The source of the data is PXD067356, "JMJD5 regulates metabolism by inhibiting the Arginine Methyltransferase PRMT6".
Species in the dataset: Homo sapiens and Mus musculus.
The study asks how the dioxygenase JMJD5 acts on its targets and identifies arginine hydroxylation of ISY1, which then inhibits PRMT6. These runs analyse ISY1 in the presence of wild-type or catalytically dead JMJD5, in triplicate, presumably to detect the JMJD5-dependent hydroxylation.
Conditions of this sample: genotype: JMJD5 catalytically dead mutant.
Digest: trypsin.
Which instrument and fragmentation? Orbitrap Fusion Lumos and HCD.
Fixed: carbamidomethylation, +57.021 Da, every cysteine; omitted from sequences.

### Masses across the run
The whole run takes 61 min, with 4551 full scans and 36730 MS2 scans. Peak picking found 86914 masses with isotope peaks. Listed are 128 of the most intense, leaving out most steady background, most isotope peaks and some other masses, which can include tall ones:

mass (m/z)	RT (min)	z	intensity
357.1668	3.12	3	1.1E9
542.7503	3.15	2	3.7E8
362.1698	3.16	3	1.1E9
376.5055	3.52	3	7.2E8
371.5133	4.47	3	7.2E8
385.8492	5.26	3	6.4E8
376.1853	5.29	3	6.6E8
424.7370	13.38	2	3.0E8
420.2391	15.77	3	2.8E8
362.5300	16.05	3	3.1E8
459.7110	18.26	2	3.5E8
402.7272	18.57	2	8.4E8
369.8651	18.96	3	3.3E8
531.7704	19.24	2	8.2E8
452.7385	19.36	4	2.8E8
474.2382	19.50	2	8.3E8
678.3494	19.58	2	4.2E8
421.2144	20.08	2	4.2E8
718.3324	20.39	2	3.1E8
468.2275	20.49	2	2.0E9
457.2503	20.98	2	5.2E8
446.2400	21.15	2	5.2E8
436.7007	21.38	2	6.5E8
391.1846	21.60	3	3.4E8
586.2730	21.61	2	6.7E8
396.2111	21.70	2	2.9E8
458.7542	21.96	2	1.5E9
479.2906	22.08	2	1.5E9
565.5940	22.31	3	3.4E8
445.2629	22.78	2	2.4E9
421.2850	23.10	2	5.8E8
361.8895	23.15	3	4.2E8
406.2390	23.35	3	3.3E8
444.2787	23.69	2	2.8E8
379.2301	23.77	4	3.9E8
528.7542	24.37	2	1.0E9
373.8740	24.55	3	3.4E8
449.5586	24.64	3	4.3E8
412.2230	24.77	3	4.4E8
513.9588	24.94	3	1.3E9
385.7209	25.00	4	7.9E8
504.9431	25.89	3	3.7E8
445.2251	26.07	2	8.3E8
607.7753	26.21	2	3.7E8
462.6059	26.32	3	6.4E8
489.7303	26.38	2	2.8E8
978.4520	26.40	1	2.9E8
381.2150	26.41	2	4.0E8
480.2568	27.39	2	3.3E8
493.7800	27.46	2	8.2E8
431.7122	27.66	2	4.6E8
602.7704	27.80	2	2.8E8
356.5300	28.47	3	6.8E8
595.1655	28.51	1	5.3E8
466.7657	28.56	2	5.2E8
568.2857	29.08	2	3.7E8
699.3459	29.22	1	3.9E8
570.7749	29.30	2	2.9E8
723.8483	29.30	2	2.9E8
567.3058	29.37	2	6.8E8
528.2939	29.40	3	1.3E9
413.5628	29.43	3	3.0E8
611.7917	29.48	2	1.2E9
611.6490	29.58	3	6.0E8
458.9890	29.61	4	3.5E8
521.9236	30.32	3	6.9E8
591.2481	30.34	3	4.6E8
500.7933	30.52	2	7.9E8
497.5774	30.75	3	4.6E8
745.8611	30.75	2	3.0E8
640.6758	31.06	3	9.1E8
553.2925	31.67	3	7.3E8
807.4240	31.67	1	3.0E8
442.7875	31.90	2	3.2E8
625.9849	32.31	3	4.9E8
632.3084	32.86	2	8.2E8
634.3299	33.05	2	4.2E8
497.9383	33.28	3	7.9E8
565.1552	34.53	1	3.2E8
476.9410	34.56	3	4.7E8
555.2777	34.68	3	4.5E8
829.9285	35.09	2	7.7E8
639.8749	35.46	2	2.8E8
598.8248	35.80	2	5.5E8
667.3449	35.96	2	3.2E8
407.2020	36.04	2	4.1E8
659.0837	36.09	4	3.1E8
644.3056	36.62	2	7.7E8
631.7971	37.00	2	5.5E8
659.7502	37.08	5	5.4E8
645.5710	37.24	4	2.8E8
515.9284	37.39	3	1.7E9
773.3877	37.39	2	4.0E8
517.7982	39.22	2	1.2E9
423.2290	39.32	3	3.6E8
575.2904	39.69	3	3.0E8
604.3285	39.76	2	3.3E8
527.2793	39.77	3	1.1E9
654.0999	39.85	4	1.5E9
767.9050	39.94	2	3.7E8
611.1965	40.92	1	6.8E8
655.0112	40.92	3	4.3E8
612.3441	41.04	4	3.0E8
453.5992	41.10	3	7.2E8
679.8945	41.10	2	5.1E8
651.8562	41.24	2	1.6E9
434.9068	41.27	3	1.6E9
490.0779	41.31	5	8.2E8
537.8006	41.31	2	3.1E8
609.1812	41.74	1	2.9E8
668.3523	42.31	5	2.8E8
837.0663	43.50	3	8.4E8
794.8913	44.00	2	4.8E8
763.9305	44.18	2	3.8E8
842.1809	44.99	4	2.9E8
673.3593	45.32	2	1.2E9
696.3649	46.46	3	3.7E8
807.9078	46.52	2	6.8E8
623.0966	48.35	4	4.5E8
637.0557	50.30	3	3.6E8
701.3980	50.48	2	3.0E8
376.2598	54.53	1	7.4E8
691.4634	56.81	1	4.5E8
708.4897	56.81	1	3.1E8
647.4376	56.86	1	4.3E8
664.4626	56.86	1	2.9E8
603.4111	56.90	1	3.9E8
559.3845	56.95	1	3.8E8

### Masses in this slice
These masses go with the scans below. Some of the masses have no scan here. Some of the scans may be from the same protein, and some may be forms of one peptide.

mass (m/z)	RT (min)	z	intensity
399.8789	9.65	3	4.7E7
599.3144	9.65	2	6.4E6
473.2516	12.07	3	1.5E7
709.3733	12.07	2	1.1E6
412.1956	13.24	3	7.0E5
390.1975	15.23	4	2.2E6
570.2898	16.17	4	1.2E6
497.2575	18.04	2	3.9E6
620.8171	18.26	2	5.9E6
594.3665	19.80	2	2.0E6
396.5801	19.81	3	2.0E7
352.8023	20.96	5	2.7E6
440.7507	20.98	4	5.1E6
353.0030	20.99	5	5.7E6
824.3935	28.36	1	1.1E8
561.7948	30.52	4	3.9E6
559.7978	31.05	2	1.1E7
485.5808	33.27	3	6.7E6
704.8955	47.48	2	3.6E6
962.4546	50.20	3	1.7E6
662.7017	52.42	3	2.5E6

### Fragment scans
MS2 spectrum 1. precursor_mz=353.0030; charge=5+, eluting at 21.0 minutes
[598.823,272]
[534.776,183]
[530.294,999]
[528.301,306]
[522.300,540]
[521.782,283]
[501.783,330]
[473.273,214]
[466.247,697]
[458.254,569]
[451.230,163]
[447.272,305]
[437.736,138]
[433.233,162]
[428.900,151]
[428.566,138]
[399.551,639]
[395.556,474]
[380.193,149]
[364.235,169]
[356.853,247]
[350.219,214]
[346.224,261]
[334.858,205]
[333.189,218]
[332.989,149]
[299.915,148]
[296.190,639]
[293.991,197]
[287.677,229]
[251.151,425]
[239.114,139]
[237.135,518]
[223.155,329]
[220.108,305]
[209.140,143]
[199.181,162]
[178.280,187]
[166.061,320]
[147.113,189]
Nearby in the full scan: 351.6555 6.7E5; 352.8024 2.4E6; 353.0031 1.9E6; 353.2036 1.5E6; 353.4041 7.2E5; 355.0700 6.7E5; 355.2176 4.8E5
Identified fragments: 147.113 -> y1+, 209.140 -> a2+, 237.135 -> b2+, 332.989 -> y15^5, 333.189 -> y15^5 iso1, 334.858 -> y9+++, 350.219 -> b3+, 364.235 -> internal-HLL, 399.551 -> y11+++, 433.233 -> y12+++, 473.273 -> y8++, 501.783 -> y9++, 521.782 -> y10-NH3++, 530.294 -> y10++, 598.823 -> y11++
Likeliest peptide: VHLLTHGGGQGRRPFK isolated at M+1
Estimated confidence: firm

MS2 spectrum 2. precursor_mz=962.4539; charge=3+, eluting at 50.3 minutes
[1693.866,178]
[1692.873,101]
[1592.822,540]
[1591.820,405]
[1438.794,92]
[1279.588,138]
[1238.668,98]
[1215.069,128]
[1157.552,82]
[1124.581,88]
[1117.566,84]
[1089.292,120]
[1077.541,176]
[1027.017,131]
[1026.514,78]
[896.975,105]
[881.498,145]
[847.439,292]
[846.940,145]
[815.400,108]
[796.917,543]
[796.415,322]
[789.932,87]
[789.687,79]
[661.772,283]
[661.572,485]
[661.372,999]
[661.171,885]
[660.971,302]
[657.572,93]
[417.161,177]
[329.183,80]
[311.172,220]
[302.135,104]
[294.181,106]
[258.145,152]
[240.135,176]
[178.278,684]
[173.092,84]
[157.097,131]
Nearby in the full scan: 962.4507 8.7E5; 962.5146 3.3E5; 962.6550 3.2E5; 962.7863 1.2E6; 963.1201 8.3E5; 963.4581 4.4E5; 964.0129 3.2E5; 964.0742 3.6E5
Identified fragments: 157.097 -> b1+, 240.135 -> b2-H2O+, 258.145 -> b2+, 294.181 -> y2+, 302.135 -> internal-TAE, 311.172 -> b3-H2O+, 329.183 -> b3+, 417.161 -> internal-TAED, 796.415 -> y14++, 796.917 -> y14++ iso1, 846.940 -> y15++, 847.439 -> y15++ iso1, 881.498 -> y7+, 1026.514 -> y18++, 1027.017 -> y18++ iso1, 1124.581 -> y9+, 1591.820 -> y14+, 1592.822 -> y14+ iso1, 1692.873 -> y15+, 1693.866 -> y15+ iso1
Likeliest peptide: [Carbamyl]-ITAEDCTMEVTPGAEIQDGRFNLFK
Estimated confidence: tentative

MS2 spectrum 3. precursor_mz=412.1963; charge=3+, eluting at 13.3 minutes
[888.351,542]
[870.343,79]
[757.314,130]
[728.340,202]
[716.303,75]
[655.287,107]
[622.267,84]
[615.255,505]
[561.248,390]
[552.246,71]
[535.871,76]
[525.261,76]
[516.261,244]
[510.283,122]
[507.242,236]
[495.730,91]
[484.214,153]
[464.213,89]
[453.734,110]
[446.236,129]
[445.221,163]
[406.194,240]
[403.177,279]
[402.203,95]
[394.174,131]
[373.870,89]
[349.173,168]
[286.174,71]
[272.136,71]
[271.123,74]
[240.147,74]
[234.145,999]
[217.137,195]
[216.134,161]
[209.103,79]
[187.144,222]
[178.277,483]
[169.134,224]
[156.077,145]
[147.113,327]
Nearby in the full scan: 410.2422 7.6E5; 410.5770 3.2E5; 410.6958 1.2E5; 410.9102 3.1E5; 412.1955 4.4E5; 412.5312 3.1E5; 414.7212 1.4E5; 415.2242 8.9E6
Identified fragments: 147.113 -> y1+, 216.134 -> y2-H2O+, 217.137 -> a2+, 234.145 -> y2+, 272.136 -> internal-RD, 349.173 -> y3+, 403.177 -> internal-MRD, 406.194 -> y4+, 484.214 -> internal-RDPD, 495.730 -> y9++, 507.242 -> y5+, 516.261 -> b4+, 552.246 -> y10-H2O++, 561.248 -> y10++, 622.267 -> y6+, 728.340 -> b6+
Likeliest peptide: IMRDPDTGN[Deamidated]SK
Estimated confidence: firm

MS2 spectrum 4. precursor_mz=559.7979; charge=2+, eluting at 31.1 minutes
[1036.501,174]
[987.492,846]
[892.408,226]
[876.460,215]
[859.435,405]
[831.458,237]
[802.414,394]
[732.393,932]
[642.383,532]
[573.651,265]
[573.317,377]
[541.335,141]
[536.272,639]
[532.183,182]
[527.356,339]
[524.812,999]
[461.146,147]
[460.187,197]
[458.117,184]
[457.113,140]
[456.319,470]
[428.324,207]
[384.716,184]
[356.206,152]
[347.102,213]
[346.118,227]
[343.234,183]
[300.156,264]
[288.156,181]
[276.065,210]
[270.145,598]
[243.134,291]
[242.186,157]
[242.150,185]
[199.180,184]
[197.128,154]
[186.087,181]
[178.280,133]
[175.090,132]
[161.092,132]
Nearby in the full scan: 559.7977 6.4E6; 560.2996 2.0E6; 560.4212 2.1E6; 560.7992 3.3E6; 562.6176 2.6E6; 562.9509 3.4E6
Identified fragments: 242.150 -> y2-H2O+, 242.186 -> b2+, 243.134 -> y2-NH3+, 300.156 -> y3-NH3+, 343.234 -> b3+, 346.118 -> internal-CGQ, 347.102 -> internal-ADC, 428.324 -> a4+, 456.319 -> b4+, 460.187 -> y4-NH3+, 461.146 -> internal-DCGQ, 527.356 -> b5+, 642.383 -> b6+, 802.414 -> b7+, 859.435 -> b8+, 987.492 -> b9+
Likeliest peptide: KITIADCGQL
Estimated confidence: firm

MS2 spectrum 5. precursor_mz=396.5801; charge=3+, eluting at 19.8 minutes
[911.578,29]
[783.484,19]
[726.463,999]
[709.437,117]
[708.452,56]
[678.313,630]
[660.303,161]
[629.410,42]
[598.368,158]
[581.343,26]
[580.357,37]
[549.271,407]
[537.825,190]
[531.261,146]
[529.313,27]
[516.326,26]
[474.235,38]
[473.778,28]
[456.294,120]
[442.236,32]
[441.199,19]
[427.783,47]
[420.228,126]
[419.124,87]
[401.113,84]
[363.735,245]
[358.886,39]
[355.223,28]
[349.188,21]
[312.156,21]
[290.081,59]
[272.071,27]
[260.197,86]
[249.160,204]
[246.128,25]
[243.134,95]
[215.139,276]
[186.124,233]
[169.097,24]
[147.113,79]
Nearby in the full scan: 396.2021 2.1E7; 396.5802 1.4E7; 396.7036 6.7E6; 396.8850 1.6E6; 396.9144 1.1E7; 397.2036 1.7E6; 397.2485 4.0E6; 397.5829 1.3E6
Identified fragments: 147.113 -> y1+, 186.124 -> internal-GK, 249.160 -> a2+, 349.188 -> internal-YGK, 355.223 -> y6-NH3++, 358.886 -> y9+++, 363.735 -> y6++, 427.783 -> y7++, 456.294 -> y8++, 516.326 -> y4+, 529.313 -> y9-NH3++, 537.825 -> y9++, 580.357 -> internal-PIRVN, 629.410 -> y5+, 709.437 -> y6-NH3+, 726.463 -> y6+, 911.578 -> y8+
Likeliest peptide: LYGKPIRVNK
Estimated confidence: firm

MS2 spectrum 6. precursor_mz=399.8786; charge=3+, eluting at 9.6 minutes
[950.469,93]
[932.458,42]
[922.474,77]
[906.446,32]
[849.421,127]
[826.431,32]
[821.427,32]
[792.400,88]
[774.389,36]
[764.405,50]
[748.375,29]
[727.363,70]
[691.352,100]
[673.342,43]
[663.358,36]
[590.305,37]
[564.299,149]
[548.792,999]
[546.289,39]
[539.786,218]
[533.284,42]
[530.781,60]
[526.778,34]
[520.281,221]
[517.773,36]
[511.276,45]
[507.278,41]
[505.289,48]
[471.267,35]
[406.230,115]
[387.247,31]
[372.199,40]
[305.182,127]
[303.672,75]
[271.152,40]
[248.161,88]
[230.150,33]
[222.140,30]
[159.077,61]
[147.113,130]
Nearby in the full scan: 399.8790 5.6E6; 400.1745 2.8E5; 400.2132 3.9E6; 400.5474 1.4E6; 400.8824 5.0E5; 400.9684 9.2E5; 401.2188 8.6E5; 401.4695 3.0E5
Identified fragments: 147.113 -> y1+, 159.077 -> b2+, 230.150 -> y2-H2O+, 248.161 -> y2+, 271.152 -> internal-GGR, 305.182 -> y3+, 372.199 -> b4+, 406.230 -> y4+, 471.267 -> b5+, 507.278 -> y5+, 511.276 -> y10-H2O++, 520.281 -> y10++, 539.786 -> y11-H2O++, 546.289 -> y6-H2O+, 548.792 -> y11++, 564.299 -> y6+, 663.358 -> a7+, 673.342 -> b7-H2O+, 691.352 -> b7+, 727.363 -> y7+, 764.405 -> a8+, 774.389 -> b8-H2O+, 792.400 -> b8+, 826.431 -> y8+, 922.474 -> a10+, 932.458 -> b10-H2O+, 950.469 -> b10+
Likeliest peptide: TGGRVYGTTGTK
Estimated confidence: firm

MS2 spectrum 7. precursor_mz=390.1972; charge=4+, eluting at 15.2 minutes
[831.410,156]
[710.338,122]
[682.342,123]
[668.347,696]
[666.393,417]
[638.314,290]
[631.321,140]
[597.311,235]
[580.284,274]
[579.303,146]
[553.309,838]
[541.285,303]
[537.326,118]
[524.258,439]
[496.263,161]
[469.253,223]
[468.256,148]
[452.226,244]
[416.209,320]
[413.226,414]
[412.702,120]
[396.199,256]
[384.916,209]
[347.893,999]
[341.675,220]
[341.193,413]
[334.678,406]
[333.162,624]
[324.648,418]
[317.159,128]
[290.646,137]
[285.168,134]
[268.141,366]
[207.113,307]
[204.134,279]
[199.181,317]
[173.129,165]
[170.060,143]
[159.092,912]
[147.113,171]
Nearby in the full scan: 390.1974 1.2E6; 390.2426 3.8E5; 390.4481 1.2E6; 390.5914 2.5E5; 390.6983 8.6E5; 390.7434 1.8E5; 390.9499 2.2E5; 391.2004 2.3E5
Identified fragments: 147.113 -> y1+, 159.092 -> W immonium, 204.134 -> y2+, 268.141 -> b2-NH3+, 285.168 -> b2+, 290.646 -> y5-NH3++, 334.678 -> y6++, 341.193 -> y3+, 396.199 -> b3-NH3+, 413.226 -> b3+, 416.209 -> y7++, 469.253 -> y4+, 524.258 -> b4-NH3+, 541.285 -> b4+, 580.284 -> y5-NH3+, 597.311 -> y5+, 668.347 -> y6+, 710.338 -> b5-NH3+, 831.410 -> y7+
Likeliest peptide: QRQQWYAQQHGK
Estimated confidence: firm

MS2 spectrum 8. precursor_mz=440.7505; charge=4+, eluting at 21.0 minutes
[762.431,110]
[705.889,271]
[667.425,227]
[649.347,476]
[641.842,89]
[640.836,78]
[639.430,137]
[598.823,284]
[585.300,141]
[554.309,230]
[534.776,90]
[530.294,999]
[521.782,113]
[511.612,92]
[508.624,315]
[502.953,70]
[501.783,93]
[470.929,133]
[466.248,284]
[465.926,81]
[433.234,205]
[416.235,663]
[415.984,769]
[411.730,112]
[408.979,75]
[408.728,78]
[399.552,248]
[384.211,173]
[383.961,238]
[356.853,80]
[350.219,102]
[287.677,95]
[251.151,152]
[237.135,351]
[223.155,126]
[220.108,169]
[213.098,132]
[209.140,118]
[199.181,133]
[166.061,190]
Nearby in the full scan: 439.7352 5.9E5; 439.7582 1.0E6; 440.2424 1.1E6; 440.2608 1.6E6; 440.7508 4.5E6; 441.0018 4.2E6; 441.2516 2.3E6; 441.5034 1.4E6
Identified fragments: 209.140 -> a2+, 223.155 -> internal-HL-CO, 237.135 -> b2+, 251.151 -> internal-HL, 350.219 -> b3+, 399.552 -> y11+++, 415.984 -> y15++++, 416.235 -> y15++++ iso1, 433.234 -> y12+++, 470.929 -> y13+++, 501.783 -> y9++, 508.624 -> y14+++, 521.782 -> y10-NH3++, 530.294 -> y10++, 554.309 -> y15+++, 598.823 -> y11++, 640.836 -> y12-NH3++, 649.347 -> y12++, 705.889 -> y13++, 762.431 -> y14++
Likeliest peptide: VHLLTHGGGQGRRPFK
Estimated confidence: good

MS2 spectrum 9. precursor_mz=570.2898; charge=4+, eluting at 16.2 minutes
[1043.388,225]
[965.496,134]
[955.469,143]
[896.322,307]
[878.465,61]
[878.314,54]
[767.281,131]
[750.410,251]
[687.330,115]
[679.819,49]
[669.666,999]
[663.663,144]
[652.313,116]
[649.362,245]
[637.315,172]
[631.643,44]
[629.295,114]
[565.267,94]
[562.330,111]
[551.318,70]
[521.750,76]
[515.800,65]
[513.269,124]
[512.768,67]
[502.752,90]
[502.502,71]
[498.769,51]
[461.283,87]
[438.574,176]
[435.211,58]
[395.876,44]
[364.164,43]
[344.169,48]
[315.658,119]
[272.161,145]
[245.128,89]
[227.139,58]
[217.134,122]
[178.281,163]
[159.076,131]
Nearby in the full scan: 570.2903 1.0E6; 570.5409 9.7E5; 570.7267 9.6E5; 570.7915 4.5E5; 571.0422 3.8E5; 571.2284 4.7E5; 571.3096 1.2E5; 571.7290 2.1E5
Identified fragments: 159.076 -> b2+, 272.161 -> b3+, 461.283 -> y4+, 502.502 -> y19++++, 502.752 -> y19++++ iso1, 562.330 -> y5+, 637.315 -> y18+++, 649.362 -> y6+, 669.666 -> y19+++, 750.410 -> y7+, 878.465 -> y8+, 955.469 -> y18++, 965.496 -> y9+
Likeliest peptide: TGLPPSRNSTSSQSQTSTASRK
Estimated confidence: good

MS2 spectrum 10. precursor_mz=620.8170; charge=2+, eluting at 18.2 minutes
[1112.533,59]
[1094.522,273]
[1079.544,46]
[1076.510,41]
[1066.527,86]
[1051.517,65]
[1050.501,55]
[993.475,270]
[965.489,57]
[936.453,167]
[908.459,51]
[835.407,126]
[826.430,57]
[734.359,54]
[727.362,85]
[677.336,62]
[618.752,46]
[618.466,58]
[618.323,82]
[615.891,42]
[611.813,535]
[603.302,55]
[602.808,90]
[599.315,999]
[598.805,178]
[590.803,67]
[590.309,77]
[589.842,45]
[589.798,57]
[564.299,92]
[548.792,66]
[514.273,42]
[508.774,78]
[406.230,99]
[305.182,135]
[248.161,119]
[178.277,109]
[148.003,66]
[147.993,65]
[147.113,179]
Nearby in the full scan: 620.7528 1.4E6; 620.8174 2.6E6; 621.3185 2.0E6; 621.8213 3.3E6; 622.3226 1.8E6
Relative to scan 6, this peptide measures about 43.01 Da heavier. Shared peaks include that scan's y1+, y2+, y3+, y4+, y6+, y7+, y8+ and y11++. Shifted by that mass: that scan's b5+ to 514.273, b7+ to 734.359, b8+ to 835.407, b10+ to 993.475.
Identified fragments: 147.113 -> y1+, 248.161 -> y2+, 305.182 -> y3+, 406.230 -> y4+, 514.273 -> b5+, 548.792 -> y11++, 564.299 -> y6+, 611.813 -> p-H2O++, 677.336 -> b6+, 727.362 -> y7+, 734.359 -> b7+, 826.430 -> y8+, 835.407 -> b8+, 908.459 -> a9+, 936.453 -> b9+, 993.475 -> b10+, 1066.527 -> a11+, 1076.510 -> b11-H2O+, 1079.544 -> y11-NH3+, 1094.522 -> b11+
Likeliest peptide: [Carbamyl]-TGGRVYGTTGTK
Estimated confidence: good

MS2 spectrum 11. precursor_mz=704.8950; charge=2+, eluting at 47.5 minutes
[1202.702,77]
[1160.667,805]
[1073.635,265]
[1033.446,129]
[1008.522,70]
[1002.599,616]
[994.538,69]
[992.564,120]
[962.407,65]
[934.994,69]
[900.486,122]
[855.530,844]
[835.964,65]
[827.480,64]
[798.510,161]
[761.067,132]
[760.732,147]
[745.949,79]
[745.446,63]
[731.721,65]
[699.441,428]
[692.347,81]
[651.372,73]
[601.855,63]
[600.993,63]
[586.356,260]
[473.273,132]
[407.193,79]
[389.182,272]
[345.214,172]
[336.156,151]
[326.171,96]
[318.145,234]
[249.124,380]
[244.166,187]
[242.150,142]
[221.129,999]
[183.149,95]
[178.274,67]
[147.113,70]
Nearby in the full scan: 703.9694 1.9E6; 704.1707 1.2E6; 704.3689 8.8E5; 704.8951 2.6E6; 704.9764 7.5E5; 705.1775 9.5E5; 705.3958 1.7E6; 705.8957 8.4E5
Identified fragments: 147.113 -> y1+, 221.129 -> a2+, 242.150 -> internal-LQ, 244.166 -> y2+, 249.124 -> b2+, 318.145 -> b3-H2O+, 336.156 -> b3+, 345.214 -> y3+, 389.182 -> b4-H2O+, 407.193 -> b4+, 473.273 -> y4+, 586.356 -> y5+, 692.347 -> b7-H2O+, 699.441 -> y6+, 798.510 -> y7+, 855.530 -> y8+, 1002.599 -> y9+, 1073.635 -> y10+, 1160.667 -> y11+
Likeliest peptide: TFSAFGVILQTPK
Estimated confidence: firm

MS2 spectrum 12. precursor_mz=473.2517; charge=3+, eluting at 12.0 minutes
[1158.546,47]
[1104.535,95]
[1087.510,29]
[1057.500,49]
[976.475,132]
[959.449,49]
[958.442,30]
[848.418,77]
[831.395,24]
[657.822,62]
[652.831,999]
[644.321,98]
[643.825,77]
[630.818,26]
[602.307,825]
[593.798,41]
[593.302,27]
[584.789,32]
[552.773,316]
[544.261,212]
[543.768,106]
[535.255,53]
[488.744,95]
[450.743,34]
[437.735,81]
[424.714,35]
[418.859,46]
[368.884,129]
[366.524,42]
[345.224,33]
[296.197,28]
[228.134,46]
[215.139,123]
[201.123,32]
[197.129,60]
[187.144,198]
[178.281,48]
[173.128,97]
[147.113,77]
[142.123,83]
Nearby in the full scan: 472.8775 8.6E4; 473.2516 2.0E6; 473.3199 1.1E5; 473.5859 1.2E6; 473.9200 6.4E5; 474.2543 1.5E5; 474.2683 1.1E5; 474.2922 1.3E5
Identified fragments: 147.113 -> y1+, 173.128 -> internal-TV-CO, 187.144 -> a2+, 197.129 -> b2-H2O+, 201.123 -> internal-TV, 215.139 -> b2+, 228.134 -> internal-VQ, 296.197 -> b3-H2O+, 424.714 -> y8++, 488.744 -> y9++, 543.768 -> y10-H2O++, 544.261 -> y10-NH3++, 552.773 -> y10++, 593.302 -> y11-H2O++, 593.798 -> y11-NH3++, 602.307 -> y11++, 643.825 -> y12-H2O++, 644.321 -> y12-NH3++, 652.831 -> y12++, 831.395 -> y8-NH3+, 848.418 -> y8+, 959.449 -> y9-NH3+, 976.475 -> y9+, 1087.510 -> y10-NH3+, 1104.535 -> y10+
Likeliest peptide: ITVQQGRTGNSEK
Estimated confidence: firm

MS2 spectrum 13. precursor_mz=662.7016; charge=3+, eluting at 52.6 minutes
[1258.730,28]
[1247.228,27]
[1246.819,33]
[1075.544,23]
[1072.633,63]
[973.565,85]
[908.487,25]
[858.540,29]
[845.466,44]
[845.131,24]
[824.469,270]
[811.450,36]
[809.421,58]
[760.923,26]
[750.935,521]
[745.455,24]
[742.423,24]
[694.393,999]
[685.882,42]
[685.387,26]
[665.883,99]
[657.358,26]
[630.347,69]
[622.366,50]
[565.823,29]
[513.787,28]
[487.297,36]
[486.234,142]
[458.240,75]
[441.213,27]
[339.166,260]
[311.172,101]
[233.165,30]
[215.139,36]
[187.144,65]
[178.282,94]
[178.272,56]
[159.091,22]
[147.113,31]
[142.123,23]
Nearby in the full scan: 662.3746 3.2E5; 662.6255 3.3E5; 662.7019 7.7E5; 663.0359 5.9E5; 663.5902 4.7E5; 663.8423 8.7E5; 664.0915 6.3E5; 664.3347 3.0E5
Identified fragments: 147.113 -> y1+, 159.091 -> W immonium, 187.144 -> internal-LT-CO, 215.139 -> internal-LT, 311.172 -> a3+, 339.166 -> b3+, 458.240 -> a4+, 486.234 -> b4+, 487.297 -> y4+, 565.823 -> y9++, 622.366 -> y10++, 657.358 -> b12++, 665.883 -> y11++, 685.387 -> y12-H2O++, 685.882 -> y12-NH3++, 694.393 -> y12++, 742.423 -> y13-NH3++, 750.935 -> y13++, 824.469 -> y14++
Likeliest peptide: [Gln->pyro-Glu]-QNLFLGSLTSRLWPRSK
Estimated confidence: firm

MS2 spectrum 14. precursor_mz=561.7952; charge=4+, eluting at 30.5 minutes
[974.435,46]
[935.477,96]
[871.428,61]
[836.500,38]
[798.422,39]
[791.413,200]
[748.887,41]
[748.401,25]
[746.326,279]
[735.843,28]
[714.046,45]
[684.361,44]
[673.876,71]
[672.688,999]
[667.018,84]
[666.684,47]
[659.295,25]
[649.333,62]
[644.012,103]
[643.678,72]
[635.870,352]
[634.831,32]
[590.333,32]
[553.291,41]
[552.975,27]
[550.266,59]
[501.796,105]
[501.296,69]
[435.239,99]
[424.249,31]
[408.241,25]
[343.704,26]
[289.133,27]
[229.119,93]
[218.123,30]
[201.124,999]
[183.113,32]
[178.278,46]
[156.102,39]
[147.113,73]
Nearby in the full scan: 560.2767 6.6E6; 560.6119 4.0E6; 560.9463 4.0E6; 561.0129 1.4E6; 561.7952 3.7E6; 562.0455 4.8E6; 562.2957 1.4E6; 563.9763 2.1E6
Identified fragments: 147.113 -> y1+, 201.124 -> a2+, 218.123 -> y3++, 229.119 -> b2+, 289.133 -> internal-CK, 424.249 -> y11+++, 435.239 -> y3+, 550.266 -> y4+, 590.333 -> y15+++, 635.870 -> y11++, 643.678 -> y16+++, 644.012 -> y16+++ iso1, 649.333 -> y5+, 672.688 -> y17+++, 748.401 -> y6+, 748.887 -> b13++, 798.422 -> b14++, 974.435 -> b8+
Likeliest peptide: DISCLNRDPARVVVVDCKK
Estimated confidence: firm

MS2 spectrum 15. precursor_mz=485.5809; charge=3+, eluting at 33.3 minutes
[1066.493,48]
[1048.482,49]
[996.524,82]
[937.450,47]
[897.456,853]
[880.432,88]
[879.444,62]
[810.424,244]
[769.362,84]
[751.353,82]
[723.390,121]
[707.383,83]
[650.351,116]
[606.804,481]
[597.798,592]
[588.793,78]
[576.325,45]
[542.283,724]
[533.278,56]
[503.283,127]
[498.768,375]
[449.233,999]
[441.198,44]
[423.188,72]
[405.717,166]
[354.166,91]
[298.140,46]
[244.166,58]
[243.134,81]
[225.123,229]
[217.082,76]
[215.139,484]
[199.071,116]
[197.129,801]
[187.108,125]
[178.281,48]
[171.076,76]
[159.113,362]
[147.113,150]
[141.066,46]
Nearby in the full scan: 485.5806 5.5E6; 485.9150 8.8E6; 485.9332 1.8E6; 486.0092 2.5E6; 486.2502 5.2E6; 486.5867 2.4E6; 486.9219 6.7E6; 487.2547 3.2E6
Identified fragments: 147.113 -> y1+, 159.113 -> internal-SV-CO, 187.108 -> internal-SV, 199.071 -> internal-ES-H2O, 215.139 -> a2+, 217.082 -> internal-ES, 225.123 -> b2-H2O+, 243.134 -> b2+, 354.166 -> b3-H2O+, 405.717 -> y6++, 441.198 -> b4-H2O+, 449.233 -> y7++, 498.768 -> y8++, 533.278 -> y9-H2O++, 542.283 -> y9++, 576.325 -> y4+, 597.798 -> y10-H2O++, 606.804 -> y10++, 723.390 -> y5+, 810.424 -> y6+, 879.444 -> y7-H2O+, 880.432 -> y7-NH3+, 897.456 -> y7+, 996.524 -> y8+
Likeliest peptide: ELESVSSFRSWK
Estimated confidence: firm

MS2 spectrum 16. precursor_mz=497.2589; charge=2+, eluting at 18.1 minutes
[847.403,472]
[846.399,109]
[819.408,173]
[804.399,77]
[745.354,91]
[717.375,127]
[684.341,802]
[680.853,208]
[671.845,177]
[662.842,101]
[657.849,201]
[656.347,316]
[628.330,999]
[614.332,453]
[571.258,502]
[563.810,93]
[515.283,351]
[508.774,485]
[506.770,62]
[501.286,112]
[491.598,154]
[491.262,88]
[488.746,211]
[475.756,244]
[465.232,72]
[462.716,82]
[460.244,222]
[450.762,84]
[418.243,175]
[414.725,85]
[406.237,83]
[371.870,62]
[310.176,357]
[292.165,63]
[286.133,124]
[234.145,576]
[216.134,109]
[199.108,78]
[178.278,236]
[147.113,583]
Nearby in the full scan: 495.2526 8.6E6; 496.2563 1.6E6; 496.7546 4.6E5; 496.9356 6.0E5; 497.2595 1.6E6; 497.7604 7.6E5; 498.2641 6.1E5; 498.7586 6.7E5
Identified fragments: 147.113 -> y1+, 286.133 -> b4++, 292.165 -> y2-H2O+, 310.176 -> y2+, 406.237 -> y3-NH3+, 418.243 -> y6++, 488.746 -> p-NH3++, 571.258 -> b4+, 656.347 -> a5+, 684.341 -> b5+, 819.408 -> a6+, 847.403 -> b6+
Likeliest peptide: [Carbamyl]-DRQQLYK
Estimated confidence: fair

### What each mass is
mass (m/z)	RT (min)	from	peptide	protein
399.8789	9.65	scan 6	TGGRVYGTTGTK	FIP1L1
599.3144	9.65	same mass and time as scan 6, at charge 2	TGGRVYGTTGTK	FIP1L1
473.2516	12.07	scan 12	ITVQQGRTGNSEK	a variant or close relative of FIP1L1
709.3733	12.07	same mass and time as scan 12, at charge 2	ITVQQGRTGNSEK	a variant or close relative of FIP1L1
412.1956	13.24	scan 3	IMRDPDTGN[Deamidated]SK	SF3B4
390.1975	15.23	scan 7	QRQQWYAQQHGK	SAV1
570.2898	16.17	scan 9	TGLPPSRNSTSSQSQTSTASRK	FIP1L1
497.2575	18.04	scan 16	[Carbamyl]-DRQQLYK (uncertain)	CSTF1, if the peptide is right
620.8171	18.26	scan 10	[Carbamyl]-TGGRVYGTTGTK	FIP1L1
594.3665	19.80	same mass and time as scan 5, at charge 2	LYGKPIRVNK	SF3B4
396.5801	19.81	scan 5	LYGKPIRVNK	SF3B4
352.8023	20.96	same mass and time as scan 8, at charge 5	VHLLTHGGGQGRRPFK	ZXDC
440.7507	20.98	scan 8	VHLLTHGGGQGRRPFK	ZXDC
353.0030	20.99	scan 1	VHLLTHGGGQGRRPFK isolated at M+1	ZXDC
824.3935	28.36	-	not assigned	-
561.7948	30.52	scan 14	DISCLNRDPARVVVVDCKK	TIMM50
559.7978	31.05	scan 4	KITIADCGQL	PPIA
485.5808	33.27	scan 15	ELESVSSFRSWK	MTMR3
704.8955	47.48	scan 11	TFSAFGVILQTPK	SF3B4
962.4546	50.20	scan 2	[Carbamyl]-ITAEDCTMEVTPGAEIQDGRFNLFK (only a guess)	FIP1L1, if the peptide is right
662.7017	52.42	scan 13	[Gln->pyro-Glu]-QNLFLGSLTSRLWPRSK	TIMM50

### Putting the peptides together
- Scans 3, 5 and 11: 3 peptides of Splicing factor 3B subunit 4 (SF3B4, Q15427). These scans cover residues 79-88 and 119-142 of its 424 residues.
- Scans 6, 9, 10 and 12: 3 peptides of Pre-mRNA 3'-end-processing factor FIP1 (FIP1L1, Q6UN15) or of its close relatives. Scan 2 may belong here too.
- Scans 13 and 14: 2 peptides of Mitochondrial import inner membrane translocase subunit TIM50 (TIMM50, Q3ZCQ8). These scans cover residues 233-251 and 335-351 of its 353 residues.